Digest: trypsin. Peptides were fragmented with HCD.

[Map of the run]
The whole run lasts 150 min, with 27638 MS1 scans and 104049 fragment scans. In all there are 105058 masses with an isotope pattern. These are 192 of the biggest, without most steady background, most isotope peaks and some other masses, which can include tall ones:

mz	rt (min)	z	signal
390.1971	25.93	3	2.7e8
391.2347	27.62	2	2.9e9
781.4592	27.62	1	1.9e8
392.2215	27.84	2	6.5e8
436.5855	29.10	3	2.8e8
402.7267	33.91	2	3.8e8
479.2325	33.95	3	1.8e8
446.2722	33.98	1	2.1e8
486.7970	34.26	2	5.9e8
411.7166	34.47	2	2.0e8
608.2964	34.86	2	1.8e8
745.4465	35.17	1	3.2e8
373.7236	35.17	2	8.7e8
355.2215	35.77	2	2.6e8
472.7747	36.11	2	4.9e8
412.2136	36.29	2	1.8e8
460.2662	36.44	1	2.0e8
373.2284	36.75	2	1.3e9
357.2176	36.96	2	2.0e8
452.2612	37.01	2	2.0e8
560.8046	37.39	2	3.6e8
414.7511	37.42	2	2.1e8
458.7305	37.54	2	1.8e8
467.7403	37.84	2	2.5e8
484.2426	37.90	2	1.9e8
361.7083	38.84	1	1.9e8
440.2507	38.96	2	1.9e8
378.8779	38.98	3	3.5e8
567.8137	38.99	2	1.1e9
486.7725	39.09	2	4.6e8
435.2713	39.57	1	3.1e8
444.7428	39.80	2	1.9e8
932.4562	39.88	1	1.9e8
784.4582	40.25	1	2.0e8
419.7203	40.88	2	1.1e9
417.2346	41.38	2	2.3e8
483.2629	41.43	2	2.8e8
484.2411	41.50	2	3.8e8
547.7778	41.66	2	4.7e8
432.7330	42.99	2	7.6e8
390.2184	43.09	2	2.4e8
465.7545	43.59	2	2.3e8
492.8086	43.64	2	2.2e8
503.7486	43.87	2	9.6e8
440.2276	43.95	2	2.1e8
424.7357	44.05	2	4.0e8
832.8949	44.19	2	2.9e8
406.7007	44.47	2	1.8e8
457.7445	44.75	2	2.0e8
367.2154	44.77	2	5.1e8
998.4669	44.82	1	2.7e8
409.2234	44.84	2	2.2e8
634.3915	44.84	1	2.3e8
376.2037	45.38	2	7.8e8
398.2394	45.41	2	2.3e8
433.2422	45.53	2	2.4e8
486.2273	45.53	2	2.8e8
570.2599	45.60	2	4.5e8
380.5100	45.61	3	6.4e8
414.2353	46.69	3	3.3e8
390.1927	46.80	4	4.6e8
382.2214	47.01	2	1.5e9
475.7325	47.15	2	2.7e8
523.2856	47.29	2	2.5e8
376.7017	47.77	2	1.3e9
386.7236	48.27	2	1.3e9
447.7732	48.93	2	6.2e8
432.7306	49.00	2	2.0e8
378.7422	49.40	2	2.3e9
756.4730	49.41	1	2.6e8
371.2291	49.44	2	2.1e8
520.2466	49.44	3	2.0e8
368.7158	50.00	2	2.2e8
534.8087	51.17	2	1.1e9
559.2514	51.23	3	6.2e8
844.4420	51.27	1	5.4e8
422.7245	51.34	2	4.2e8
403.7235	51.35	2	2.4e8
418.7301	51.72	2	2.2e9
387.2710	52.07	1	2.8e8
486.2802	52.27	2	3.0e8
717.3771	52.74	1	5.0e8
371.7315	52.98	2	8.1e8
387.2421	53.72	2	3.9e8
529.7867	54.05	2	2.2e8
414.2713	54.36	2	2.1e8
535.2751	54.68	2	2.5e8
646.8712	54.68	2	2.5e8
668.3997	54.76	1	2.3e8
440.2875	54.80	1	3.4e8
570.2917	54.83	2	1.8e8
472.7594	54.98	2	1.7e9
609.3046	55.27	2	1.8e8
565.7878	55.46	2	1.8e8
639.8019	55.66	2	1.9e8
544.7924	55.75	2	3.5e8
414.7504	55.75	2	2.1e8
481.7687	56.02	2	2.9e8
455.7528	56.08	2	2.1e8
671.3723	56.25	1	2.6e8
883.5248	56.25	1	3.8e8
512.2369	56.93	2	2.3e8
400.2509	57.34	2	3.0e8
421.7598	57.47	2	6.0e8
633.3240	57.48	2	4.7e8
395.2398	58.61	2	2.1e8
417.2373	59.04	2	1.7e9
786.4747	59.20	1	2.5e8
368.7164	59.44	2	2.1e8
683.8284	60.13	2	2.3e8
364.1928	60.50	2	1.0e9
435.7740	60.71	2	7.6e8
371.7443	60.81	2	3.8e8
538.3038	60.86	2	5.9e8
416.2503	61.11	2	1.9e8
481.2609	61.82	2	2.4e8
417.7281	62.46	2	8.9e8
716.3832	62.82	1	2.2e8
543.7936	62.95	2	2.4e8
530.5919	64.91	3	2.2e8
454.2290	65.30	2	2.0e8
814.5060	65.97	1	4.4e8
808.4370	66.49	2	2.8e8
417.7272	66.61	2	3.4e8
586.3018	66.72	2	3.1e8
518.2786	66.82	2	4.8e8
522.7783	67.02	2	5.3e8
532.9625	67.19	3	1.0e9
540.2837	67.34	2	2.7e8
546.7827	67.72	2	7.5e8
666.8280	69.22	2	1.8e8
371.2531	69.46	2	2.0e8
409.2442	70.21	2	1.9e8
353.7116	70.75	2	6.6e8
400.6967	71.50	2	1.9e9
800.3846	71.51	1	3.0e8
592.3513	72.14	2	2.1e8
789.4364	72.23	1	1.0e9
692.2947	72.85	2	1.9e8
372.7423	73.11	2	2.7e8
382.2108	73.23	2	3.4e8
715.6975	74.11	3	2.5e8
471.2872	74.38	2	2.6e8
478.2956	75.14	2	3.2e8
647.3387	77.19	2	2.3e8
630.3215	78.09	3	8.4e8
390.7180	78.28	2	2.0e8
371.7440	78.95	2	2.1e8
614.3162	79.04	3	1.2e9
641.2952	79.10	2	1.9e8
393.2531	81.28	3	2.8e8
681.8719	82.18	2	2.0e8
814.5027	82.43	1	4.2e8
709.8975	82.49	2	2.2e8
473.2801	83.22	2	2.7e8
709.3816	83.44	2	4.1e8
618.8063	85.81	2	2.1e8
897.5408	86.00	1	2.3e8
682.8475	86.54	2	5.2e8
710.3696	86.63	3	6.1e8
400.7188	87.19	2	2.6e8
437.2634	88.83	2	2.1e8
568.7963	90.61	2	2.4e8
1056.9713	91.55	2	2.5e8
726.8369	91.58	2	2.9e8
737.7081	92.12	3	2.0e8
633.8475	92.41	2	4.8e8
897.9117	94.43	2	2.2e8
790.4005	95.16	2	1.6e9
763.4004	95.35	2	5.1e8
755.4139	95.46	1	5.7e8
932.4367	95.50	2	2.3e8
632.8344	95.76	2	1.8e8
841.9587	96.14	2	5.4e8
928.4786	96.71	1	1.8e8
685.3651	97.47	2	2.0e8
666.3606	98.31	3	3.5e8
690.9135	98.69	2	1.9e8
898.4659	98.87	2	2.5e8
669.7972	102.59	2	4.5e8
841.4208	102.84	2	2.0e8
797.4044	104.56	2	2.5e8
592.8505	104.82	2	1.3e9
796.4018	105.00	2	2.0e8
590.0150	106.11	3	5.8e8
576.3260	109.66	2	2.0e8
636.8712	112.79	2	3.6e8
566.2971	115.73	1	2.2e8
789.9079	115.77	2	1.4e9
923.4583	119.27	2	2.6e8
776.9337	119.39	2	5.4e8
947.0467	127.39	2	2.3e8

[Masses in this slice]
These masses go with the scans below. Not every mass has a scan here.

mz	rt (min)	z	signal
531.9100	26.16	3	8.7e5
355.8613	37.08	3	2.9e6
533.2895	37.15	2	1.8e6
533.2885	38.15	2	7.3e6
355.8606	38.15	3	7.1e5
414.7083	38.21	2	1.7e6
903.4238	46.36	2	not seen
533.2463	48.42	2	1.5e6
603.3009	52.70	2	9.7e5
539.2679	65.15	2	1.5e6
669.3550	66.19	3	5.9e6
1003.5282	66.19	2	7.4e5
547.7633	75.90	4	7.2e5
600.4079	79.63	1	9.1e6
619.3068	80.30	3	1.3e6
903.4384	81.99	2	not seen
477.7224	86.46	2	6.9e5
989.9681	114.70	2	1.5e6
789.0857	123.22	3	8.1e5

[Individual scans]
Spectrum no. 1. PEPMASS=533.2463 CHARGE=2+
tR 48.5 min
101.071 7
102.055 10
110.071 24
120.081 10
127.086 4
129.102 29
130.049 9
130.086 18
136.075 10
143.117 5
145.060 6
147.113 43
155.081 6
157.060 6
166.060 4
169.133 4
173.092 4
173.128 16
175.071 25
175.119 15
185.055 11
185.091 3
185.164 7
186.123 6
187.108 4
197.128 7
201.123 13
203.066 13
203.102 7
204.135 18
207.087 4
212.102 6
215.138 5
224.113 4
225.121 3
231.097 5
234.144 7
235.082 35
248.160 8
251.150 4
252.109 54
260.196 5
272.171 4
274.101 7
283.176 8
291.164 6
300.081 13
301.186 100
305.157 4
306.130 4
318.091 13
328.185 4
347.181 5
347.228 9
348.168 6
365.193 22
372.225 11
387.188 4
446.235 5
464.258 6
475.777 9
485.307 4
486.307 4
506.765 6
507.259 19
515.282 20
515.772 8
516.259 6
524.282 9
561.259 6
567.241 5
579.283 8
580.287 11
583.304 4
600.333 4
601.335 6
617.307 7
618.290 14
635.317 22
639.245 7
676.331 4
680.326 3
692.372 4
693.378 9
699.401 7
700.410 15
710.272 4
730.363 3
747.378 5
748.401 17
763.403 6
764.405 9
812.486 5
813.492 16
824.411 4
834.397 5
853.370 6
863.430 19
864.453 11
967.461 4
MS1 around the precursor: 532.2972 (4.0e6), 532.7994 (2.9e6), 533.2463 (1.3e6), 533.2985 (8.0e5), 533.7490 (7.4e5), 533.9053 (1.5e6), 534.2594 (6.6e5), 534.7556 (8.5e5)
Ranking:
#1 DSDLQC(+57.02)SIK: almost certain
Marked peaks:
immonium Q 101.071
y1-H2O 129.102
y1-NH3 130.086
y1 147.113
a2 175.071
b2-H2O 185.055
b2 203.066
y2 260.196
b3-H2O 300.081
b3 318.091
y3 347.228
y4 507.259
y5-H2O 617.307
y5-NH3 618.290
y5 635.317
y6 748.401
y7 863.430

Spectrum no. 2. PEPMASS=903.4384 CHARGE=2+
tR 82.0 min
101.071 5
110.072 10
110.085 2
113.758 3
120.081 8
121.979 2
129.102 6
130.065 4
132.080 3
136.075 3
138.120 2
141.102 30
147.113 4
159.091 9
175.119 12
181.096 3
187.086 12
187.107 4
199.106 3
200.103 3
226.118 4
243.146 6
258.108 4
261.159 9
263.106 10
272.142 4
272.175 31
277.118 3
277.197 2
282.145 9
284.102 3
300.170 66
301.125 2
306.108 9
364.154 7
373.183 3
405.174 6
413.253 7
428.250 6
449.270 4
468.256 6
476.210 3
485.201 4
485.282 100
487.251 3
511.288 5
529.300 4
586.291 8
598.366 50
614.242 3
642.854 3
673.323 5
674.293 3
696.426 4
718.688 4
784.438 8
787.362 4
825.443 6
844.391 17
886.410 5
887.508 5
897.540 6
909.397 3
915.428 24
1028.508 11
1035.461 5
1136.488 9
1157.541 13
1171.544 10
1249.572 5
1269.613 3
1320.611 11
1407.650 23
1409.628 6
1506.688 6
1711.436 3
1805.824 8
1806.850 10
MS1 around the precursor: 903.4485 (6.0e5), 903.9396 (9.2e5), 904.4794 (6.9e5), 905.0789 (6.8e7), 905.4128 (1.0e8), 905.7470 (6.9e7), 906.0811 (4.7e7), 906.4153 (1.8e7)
Ranking:
#1 PTTVSYEIAGNSPNAER: almost certain
Marked peaks:
immonium Y 136.075
y1 175.119
b2-H2O 181.096
b2 199.106
b3-H2O 282.145
y5 586.291
y6 673.323
y7 787.362
y8 844.391
y9 915.428
y10 1028.508
y11 1157.541
y12 1320.611
y13 1407.650

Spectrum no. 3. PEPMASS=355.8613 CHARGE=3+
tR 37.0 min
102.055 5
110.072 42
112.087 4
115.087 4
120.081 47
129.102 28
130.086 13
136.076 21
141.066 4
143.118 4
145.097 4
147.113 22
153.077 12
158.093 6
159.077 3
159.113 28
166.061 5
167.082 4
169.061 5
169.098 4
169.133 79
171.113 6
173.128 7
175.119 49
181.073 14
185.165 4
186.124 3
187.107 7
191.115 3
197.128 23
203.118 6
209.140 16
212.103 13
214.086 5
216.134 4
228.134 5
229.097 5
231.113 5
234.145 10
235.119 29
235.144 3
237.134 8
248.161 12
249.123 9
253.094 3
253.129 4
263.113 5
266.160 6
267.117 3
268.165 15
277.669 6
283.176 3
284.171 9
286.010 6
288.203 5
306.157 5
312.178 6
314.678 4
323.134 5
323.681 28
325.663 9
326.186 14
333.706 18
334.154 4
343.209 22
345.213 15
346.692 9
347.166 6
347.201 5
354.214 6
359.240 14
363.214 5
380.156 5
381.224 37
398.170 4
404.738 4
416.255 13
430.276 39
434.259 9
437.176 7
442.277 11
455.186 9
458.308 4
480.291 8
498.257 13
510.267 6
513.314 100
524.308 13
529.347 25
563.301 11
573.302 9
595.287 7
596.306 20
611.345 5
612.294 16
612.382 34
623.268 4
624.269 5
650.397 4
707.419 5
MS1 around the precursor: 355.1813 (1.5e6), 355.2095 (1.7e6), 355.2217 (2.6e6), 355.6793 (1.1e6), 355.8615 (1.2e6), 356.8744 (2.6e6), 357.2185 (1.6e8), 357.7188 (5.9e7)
Ranking:
#1 EGATGGLVPHK: highly likely
Marked peaks:
a1 102.055
immonium H 110.072
y1-H2O 129.102
y1-NH3 130.086
y1 147.113
a2 159.077
b2-H2O 169.061
y3++ 191.115
y2-H2O 266.160
y2 284.171
y7++ 354.214
y3-H2O 363.214
y3 381.224
b5-H2O 398.170
y8++ 404.738
b6-H2O 455.186
y4 480.291
y6 650.397
y7 707.419

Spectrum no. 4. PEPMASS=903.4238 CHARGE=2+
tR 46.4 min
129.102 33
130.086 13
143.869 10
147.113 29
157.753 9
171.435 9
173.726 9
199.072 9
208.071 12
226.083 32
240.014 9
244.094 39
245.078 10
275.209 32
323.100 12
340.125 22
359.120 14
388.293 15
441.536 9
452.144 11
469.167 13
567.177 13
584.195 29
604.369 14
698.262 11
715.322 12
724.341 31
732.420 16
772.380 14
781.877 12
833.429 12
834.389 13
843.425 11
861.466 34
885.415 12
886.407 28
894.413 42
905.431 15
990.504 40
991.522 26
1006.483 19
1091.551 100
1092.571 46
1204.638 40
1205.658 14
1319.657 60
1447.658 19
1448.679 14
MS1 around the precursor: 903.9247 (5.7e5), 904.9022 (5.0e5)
Ranking:
#1 ENNEDLTEEQSEIKK: almost certain
Marked peaks:
y1-H2O 129.102
y1-NH3 130.086
y1 147.113
b2-H2O 226.083
b2 244.094
int. ED 245.078
y2 275.209
b3-H2O 340.125
int. NED 359.120
y3 388.293
b4-H2O 469.167
b5-H2O 584.195
y5 604.369
b6-NH3 698.262
y6 732.420
y13++ 781.877
y7 861.466
precursor-H2O++ 894.413
y8 990.504
y9 1091.551
y10 1204.638
y11 1319.657

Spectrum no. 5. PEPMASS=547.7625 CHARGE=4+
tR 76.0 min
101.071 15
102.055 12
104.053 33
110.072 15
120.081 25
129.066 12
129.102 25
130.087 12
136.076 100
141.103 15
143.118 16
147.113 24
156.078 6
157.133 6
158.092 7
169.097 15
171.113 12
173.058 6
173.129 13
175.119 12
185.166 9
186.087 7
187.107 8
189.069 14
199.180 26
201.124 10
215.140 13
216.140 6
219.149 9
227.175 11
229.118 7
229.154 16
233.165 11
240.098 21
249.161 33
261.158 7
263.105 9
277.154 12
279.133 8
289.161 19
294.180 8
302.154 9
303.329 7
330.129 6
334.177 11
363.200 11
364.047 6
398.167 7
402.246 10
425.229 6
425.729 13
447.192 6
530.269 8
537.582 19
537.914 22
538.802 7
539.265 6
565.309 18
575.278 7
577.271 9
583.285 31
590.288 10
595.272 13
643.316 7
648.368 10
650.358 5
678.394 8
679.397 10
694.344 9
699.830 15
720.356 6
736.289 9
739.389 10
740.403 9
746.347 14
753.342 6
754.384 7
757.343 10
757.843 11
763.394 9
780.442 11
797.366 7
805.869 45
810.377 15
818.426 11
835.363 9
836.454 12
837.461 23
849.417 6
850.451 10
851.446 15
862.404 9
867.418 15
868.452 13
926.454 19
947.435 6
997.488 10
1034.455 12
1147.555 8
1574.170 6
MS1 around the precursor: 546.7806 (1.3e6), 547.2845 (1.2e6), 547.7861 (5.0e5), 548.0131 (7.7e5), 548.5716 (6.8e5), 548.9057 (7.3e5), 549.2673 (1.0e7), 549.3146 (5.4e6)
Ranking:
#1 MGLYLPDGGHLSHGYATENR: almost certain
Marked peaks:
immonium E 102.055
immonium M 104.053
immonium H 110.072
immonium Y 136.076
y1-NH3 158.092
y1 175.119
b2 189.069
y2 289.161
b3 302.154
int. GLY 334.177
y15+++ 537.582
y15+++ isotope 537.914
y16+++ 575.278
int. PDGGHL 577.271
y5 590.288
y13++ 699.830
y14++ 757.343
y14++ isotope 757.843
y15++ 805.869
y7 810.377
y16++ 862.404
y8 947.435
y9 1034.455
y10 1147.555

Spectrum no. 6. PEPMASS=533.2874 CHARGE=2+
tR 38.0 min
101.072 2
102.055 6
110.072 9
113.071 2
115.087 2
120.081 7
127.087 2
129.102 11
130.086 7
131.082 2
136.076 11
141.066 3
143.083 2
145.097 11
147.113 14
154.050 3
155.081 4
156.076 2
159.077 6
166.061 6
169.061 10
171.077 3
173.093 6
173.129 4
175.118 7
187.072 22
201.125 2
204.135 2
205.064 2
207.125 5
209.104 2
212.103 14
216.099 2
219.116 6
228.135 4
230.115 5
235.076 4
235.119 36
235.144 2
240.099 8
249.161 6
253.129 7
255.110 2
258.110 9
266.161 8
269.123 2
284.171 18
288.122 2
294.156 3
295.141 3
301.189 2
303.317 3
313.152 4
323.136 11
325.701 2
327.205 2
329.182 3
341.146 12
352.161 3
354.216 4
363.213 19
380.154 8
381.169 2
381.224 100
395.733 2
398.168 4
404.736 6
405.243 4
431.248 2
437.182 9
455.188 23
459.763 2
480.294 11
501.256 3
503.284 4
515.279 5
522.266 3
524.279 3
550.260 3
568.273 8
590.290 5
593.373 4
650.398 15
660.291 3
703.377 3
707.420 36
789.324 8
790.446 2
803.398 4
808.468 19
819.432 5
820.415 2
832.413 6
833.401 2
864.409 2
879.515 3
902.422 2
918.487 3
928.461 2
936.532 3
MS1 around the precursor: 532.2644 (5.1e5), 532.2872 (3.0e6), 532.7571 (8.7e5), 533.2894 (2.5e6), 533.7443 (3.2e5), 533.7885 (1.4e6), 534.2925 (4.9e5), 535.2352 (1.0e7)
The same neutral mass as scan 3, in a different charge state. Recurring here: scan 3's y1, y2, y3, y4, y6, y7, y7++ and y8++.
Ranking:
#1 EGATGGLVPHK: almost certain
Marked peaks:
a1 102.055
immonium H 110.072
y1-H2O 129.102
y1-NH3 130.086
int. AT-CO 145.097
y1 147.113
int. AT-H2O 155.081
a2 159.077
b2-H2O 169.061
int. AT 173.093
b2 187.072
int. PH-CO 207.125
int. TGG 216.099
int. GGL 228.135
a3 230.115
int. PH 235.119
b3-H2O 240.099
b3 258.110
y2-H2O 266.161
y2 284.171
y6++ 325.701
int. GGLV 327.205
int. TGGL 329.182
b4-H2O 341.146
y7++ 354.216
y3-H2O 363.213
y3 381.224
y8-H2O++ 395.733
b5-H2O 398.168
y8++ 404.736
y9-H2O++ 431.248
b6-H2O 455.188
y10-H2O++ 459.763
y4 480.294
precursor-H2O++ 524.279
b7-H2O 568.273
y5 593.373
y6 650.398
y7 707.420
y8-H2O 790.446
y8 808.468
y9 879.515
y10 936.532

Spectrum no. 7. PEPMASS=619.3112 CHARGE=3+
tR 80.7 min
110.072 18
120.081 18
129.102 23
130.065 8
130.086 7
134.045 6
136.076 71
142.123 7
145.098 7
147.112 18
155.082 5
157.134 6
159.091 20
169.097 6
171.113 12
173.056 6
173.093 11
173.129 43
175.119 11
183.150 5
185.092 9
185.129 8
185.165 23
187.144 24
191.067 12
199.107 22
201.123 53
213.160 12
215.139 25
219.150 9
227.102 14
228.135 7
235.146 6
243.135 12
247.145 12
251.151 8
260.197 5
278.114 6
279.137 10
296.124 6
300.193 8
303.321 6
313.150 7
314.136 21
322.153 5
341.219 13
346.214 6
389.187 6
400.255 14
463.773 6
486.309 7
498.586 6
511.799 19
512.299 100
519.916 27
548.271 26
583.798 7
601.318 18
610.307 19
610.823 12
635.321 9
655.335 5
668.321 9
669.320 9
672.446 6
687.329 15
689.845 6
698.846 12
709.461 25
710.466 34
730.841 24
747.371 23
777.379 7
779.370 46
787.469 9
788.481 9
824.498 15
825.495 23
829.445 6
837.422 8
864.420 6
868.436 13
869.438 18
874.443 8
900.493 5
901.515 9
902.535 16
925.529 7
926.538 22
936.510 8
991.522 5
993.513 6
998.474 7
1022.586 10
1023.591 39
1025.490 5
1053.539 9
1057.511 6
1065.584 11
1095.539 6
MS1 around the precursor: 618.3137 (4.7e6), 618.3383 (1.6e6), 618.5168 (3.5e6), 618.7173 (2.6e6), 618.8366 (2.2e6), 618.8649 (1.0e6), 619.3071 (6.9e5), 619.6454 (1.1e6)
Ranking: no confident match

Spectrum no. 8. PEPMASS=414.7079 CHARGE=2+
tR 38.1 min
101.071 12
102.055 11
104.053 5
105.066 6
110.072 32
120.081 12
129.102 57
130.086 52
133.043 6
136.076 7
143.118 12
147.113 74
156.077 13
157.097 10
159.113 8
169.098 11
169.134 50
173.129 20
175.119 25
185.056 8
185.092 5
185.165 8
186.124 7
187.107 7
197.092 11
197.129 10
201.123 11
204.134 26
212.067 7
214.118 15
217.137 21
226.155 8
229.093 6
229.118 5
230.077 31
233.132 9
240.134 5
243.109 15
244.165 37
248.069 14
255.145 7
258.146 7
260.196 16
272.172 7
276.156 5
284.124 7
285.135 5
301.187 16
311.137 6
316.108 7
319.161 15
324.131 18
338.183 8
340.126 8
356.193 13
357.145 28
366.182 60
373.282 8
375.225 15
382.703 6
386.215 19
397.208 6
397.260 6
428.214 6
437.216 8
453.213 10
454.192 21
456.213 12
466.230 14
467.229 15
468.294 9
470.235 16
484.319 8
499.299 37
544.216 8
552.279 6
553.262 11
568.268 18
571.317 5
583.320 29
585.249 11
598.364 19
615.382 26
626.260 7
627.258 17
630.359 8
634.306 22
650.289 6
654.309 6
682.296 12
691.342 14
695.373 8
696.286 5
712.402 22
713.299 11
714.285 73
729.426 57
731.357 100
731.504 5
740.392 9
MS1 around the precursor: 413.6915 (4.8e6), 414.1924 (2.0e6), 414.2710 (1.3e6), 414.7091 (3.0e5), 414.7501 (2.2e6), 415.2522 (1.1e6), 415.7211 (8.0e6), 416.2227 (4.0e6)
Ranking:
#1 PPGSDVEK: highly likely
Marked peaks:
immonium E 102.055
y1-H2O 129.102
y1-NH3 130.086
y1 147.113
y2-H2O 258.146
y2 276.156
y7++ 366.182
y3 375.225
b5 454.192
b6 553.262
int. PGSDVE 585.249
y6 634.306
a7 654.309
b7 682.296
y7 731.357

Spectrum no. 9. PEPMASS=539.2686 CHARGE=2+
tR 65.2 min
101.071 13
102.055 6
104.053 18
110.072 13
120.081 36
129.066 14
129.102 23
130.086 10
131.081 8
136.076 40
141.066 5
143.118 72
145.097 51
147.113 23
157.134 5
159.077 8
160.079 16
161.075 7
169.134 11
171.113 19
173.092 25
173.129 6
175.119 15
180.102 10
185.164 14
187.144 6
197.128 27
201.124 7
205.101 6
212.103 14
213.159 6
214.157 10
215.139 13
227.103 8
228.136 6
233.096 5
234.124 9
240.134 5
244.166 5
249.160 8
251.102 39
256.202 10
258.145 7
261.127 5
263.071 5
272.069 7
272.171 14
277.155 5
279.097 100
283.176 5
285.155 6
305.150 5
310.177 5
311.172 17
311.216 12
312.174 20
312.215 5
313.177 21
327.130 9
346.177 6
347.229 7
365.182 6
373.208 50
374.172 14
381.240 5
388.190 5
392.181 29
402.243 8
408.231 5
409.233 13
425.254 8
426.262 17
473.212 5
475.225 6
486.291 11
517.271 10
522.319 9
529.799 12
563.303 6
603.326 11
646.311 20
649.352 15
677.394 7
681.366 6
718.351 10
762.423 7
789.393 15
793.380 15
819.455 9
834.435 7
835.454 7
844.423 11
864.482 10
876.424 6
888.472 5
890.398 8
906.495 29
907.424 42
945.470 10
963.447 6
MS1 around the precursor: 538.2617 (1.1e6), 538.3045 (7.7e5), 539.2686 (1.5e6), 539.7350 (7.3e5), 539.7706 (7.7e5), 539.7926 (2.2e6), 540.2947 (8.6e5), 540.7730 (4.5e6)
Ranking: not identified

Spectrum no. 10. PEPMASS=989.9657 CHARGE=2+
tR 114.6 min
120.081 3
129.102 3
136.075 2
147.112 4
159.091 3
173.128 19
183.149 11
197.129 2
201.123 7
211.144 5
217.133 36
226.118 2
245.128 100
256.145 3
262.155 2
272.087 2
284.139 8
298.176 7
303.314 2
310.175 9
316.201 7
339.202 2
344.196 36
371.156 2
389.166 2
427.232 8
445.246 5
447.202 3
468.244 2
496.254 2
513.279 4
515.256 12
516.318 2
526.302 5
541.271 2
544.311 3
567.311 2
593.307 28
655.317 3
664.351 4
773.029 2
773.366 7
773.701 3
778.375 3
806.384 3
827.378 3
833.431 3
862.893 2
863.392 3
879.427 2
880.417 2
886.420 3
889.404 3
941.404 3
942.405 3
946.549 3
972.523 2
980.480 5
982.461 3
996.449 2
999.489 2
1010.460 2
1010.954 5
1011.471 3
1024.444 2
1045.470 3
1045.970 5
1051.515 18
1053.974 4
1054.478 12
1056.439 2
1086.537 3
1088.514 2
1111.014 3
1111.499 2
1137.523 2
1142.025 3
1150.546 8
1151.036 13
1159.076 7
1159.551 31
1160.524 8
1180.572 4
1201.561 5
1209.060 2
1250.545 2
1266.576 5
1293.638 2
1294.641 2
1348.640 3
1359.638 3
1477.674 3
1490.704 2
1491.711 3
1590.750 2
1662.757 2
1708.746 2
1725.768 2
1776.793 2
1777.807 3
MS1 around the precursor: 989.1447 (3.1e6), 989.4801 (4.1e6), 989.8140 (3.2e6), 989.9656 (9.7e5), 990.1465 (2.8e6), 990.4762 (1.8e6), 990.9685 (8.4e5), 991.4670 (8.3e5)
Ranking:
#1 DSSVLEFDSIEEIPNER: highly likely
Marked peaks:
immonium F 120.081
b3-H2O 272.087
b4-H2O 371.156
b4 389.166
y4 515.256
y15-NH3++ 880.417
y7 886.420
y9 1086.537
y10 1201.561
y11 1348.640
y12 1477.674
y13 1590.750

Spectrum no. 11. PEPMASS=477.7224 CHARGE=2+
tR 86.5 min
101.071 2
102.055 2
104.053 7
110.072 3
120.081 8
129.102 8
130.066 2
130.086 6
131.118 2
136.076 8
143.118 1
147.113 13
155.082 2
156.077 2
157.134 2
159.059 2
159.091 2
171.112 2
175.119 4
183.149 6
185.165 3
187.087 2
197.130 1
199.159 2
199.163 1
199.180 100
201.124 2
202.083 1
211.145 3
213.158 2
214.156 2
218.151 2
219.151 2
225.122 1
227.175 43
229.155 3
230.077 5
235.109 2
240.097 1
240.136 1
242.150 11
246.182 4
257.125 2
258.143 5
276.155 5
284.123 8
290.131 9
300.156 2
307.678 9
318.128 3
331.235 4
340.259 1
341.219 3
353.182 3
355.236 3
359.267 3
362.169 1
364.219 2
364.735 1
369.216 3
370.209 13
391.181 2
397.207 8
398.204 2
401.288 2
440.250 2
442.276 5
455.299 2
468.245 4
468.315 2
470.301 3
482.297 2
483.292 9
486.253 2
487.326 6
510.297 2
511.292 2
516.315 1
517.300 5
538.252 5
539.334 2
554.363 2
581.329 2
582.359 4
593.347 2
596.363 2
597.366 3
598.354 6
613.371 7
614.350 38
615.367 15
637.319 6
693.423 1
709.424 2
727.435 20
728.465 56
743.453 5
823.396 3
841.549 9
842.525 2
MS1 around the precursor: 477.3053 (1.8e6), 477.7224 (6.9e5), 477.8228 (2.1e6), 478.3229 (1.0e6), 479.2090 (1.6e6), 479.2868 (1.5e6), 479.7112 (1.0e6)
Ranking:
#1 MWVFDEK: highly likely
Marked peaks:
immonium E 102.055
immonium M 104.053
immonium F 120.081
y1-H2O 129.102
y1-NH3 130.086
y1 147.113
immonium W 159.091
y2-H2O 258.143
y2 276.155
a2 290.131
b2 318.128
y3 391.181
y4 538.252
y5 637.319
y6 823.396

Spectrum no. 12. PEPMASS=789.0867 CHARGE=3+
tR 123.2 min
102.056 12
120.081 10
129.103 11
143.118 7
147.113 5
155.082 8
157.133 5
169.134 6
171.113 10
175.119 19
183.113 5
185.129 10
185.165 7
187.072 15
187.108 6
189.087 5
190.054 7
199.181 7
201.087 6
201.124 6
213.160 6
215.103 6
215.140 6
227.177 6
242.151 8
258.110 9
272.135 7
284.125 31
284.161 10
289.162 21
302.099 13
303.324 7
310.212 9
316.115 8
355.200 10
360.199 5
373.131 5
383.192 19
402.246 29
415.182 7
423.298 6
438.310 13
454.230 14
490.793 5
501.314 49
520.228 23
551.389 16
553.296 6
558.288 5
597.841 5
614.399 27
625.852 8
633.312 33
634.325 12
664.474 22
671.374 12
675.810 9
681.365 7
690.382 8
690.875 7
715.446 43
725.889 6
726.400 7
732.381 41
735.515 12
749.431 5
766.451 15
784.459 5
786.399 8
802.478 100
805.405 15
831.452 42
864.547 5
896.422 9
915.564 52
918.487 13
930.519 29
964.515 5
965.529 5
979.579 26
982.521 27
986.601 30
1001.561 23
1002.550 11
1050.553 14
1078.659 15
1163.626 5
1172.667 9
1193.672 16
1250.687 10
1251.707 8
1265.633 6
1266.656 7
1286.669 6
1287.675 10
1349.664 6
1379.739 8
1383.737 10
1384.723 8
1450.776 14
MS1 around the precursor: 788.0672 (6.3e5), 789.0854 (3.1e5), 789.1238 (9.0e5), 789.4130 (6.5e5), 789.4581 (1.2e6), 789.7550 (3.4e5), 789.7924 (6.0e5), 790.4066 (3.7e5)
Ranking:
#1 STLQQLDPVPGEVAVVVIC(+57.02)NAR: almost certain
Marked peaks:
immonium E 102.056
y1 175.119
b2 189.087
int. PGE 284.125
b3-H2O 284.161
y3 360.199
int. VPGE 383.192
int. QLDP 454.230
y4 520.228
int. PGEVAV 553.296
b5 558.288
y5 633.312
b6 671.374
y20+++ 726.400
y6 732.381
b7 786.399
y7 831.452
y8 930.519
b9-H2O 964.515
b9 982.521
y9 1001.561
b12 1265.633
y13 1383.737

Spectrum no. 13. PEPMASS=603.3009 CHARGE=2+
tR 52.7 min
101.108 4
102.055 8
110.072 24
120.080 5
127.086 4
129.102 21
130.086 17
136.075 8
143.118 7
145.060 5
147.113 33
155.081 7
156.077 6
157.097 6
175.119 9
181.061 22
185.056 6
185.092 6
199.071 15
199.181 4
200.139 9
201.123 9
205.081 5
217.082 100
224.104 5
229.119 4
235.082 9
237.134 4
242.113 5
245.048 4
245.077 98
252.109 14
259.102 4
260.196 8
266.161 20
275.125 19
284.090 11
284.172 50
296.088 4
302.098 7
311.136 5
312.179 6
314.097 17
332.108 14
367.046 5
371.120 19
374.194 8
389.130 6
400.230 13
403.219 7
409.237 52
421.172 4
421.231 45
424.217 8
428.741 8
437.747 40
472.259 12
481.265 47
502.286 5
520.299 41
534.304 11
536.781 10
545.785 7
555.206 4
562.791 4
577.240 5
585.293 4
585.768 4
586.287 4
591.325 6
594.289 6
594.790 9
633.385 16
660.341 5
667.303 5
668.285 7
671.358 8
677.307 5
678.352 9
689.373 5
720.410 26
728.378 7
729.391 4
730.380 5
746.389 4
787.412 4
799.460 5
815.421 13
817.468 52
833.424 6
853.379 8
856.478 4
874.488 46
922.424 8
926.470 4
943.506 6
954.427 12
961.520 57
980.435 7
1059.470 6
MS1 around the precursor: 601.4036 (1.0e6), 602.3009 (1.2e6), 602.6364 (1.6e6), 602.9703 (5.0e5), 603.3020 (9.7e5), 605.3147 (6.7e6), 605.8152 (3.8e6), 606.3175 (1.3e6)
Ranking:
#1 DESGPSIVHHK: almost certain
Marked peaks:
immonium K 101.108
immonium E 102.055
immonium H 110.072
int. GP-CO 127.086
y1-H2O 129.102
y1-NH3 130.086
int. SG 145.060
y1 147.113
int. GP 155.081
int. PS-CO 157.097
int. PS 185.092
int. SI 201.123
a2 217.082
int. SGP-H2O 224.104
int. VH 237.134
int. SGP 242.113
b2 245.077
y2-H2O 266.161
int. HH 275.125
y2 284.172
b3-H2O 314.097
b3 332.108
b4-H2O 371.120
int. VHH 374.194
b4 389.130
y7-H2O++ 400.230
y3-H2O 403.219
y7++ 409.237
y3 421.231
y8-H2O++ 428.741
y8++ 437.747
y9-H2O++ 472.259
y9++ 481.265
y4-H2O 502.286
y4 520.299
int. PSIVH 534.304
y10-H2O++ 536.781
y10++ 545.785
b6-H2O 555.206
precursor-H2O++ 594.289
precursor-NH3++ 594.790
y5 633.385
b7-H2O 668.285
int. PSIVHH 671.358
y6 720.410
y7-H2O 799.460
y7 817.468
y8-H2O 856.478
y8 874.488
b9 922.424
y9-H2O 943.506
y9 961.520

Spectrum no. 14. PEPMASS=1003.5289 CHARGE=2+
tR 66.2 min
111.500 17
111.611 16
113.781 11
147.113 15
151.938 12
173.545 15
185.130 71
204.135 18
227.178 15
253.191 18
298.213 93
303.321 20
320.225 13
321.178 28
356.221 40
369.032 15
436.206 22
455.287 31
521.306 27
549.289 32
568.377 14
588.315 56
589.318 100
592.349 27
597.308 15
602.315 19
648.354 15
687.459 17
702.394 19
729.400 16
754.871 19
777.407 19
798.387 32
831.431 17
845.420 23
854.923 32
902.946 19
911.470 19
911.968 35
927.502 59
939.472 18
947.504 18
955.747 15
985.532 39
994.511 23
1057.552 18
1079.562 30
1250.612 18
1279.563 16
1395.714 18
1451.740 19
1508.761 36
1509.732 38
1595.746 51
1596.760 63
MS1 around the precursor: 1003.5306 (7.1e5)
Ranking:
#1 IALISGGGSGHEPTHAGFIGK: almost certain
Marked peaks:
y1 147.113
b2 185.130
y2 204.135
b3 298.213
y5 521.306
y6 592.349
y11++ 597.308
y7 729.400
y16++ 754.871
y17++ 798.387
b18++ 845.420
y18++ 854.923
y19-NH3++ 902.946
y19++ 911.470
y19++ isotope 911.968
y9 927.502
precursor-H2O++ 994.511
b12 1079.562
y12 1250.612
y17 1595.746
y17 isotope 1596.760

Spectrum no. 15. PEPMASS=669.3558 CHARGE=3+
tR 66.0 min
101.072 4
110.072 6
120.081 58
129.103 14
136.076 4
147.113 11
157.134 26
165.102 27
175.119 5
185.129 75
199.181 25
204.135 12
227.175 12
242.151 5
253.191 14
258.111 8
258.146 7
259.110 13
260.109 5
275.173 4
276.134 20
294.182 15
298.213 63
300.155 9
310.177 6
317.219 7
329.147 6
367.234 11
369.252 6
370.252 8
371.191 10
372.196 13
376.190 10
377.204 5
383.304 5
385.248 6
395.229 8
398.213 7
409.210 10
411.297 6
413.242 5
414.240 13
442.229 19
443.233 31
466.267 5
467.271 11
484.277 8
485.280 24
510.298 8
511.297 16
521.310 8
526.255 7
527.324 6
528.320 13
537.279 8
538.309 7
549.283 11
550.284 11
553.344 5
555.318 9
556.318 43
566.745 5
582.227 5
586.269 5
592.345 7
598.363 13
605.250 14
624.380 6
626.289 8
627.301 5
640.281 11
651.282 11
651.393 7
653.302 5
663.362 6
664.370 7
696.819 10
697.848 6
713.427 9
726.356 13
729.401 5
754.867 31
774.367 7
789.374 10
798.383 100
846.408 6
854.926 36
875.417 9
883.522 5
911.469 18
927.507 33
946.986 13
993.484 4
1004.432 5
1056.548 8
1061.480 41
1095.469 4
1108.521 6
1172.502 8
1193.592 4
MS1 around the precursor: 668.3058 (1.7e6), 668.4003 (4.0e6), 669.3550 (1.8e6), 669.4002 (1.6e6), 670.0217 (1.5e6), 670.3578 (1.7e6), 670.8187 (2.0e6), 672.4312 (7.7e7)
Same neutral mass as scan 14, at another charge and at about the same time. Recurring here: scan 14's y5, y6, y7, y9, y16++, y17++, y18++ and y19++.
Ranking:
#1 IALISGGGSGHEPTHAGFIGK: almost certain
Marked peaks:
immonium H 110.072
immonium F 120.081
y1-H2O 129.103
y1 147.113
a2 157.134
b2 185.129
int. LI-CO 199.181
y2 204.135
int. LI 227.175
int. ISG 258.146
int. AGF 276.134
b3 298.213
y3 317.219
a4 383.304
int. ALIS 385.248
b4 411.297
y5 521.310
y6 592.345
y14++ 697.848
y15++ 726.356
y7 729.401
y16++ 754.867
y17-H2O++ 789.374
y17++ 798.383
y18-NH3++ 846.408
y18++ 854.926
y19++ 911.469
y9 927.507
y20++ 946.986
y10 1056.548

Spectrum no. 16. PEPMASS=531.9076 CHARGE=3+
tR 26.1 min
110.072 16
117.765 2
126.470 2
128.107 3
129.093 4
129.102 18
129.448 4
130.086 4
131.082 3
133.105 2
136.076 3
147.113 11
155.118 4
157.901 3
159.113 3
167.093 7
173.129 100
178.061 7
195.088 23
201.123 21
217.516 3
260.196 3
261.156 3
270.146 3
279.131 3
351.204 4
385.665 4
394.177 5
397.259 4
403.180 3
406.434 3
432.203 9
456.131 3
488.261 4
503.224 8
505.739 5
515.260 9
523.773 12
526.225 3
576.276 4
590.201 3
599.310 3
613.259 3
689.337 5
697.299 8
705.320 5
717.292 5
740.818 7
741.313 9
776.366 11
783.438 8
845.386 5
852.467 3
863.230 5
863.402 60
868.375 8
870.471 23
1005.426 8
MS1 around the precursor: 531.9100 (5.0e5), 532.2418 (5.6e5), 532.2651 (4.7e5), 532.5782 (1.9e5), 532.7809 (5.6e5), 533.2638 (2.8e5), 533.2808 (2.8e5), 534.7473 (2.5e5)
Ranking:
#1 LSSATEHYESNNNK: almost certain
Marked peaks:
immonium H 110.072
y1-H2O 129.102
y1-NH3 130.086
y2++ 131.082
immonium Y 136.076
y1 147.113
a2 173.129
b2 201.123
y2 261.156
b3-H2O 270.146
y8++ 503.224
precursor-NH3+++ 526.225
y5 576.276
y12++ 697.299
y6 705.320
y13++ 740.818
y13++ isotope 741.313
y7 868.375
y8 1005.426

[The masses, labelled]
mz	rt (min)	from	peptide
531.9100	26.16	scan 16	LSSATEHYESNNNK
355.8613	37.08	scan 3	EGATGGLVPHK
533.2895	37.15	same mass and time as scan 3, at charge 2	EGATGGLVPHK
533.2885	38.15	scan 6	EGATGGLVPHK
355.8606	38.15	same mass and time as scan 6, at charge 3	EGATGGLVPHK
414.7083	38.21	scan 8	PPGSDVEK
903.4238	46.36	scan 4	ENNEDLTEEQSEIKK
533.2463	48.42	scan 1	DSDLQC(+57.02)SIK
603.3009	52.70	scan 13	DESGPSIVHHK
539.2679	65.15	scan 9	no label
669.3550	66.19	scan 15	IALISGGGSGHEPTHAGFIGK
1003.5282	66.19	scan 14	IALISGGGSGHEPTHAGFIGK
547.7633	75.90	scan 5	MGLYLPDGGHLSHGYATENR
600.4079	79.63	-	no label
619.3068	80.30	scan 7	no label
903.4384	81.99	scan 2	PTTVSYEIAGNSPNAER
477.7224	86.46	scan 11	MWVFDEK
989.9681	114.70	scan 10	DSSVLEFDSIEEIPNER
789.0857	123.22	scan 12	STLQQLDPVPGEVAVVVIC(+57.02)NAR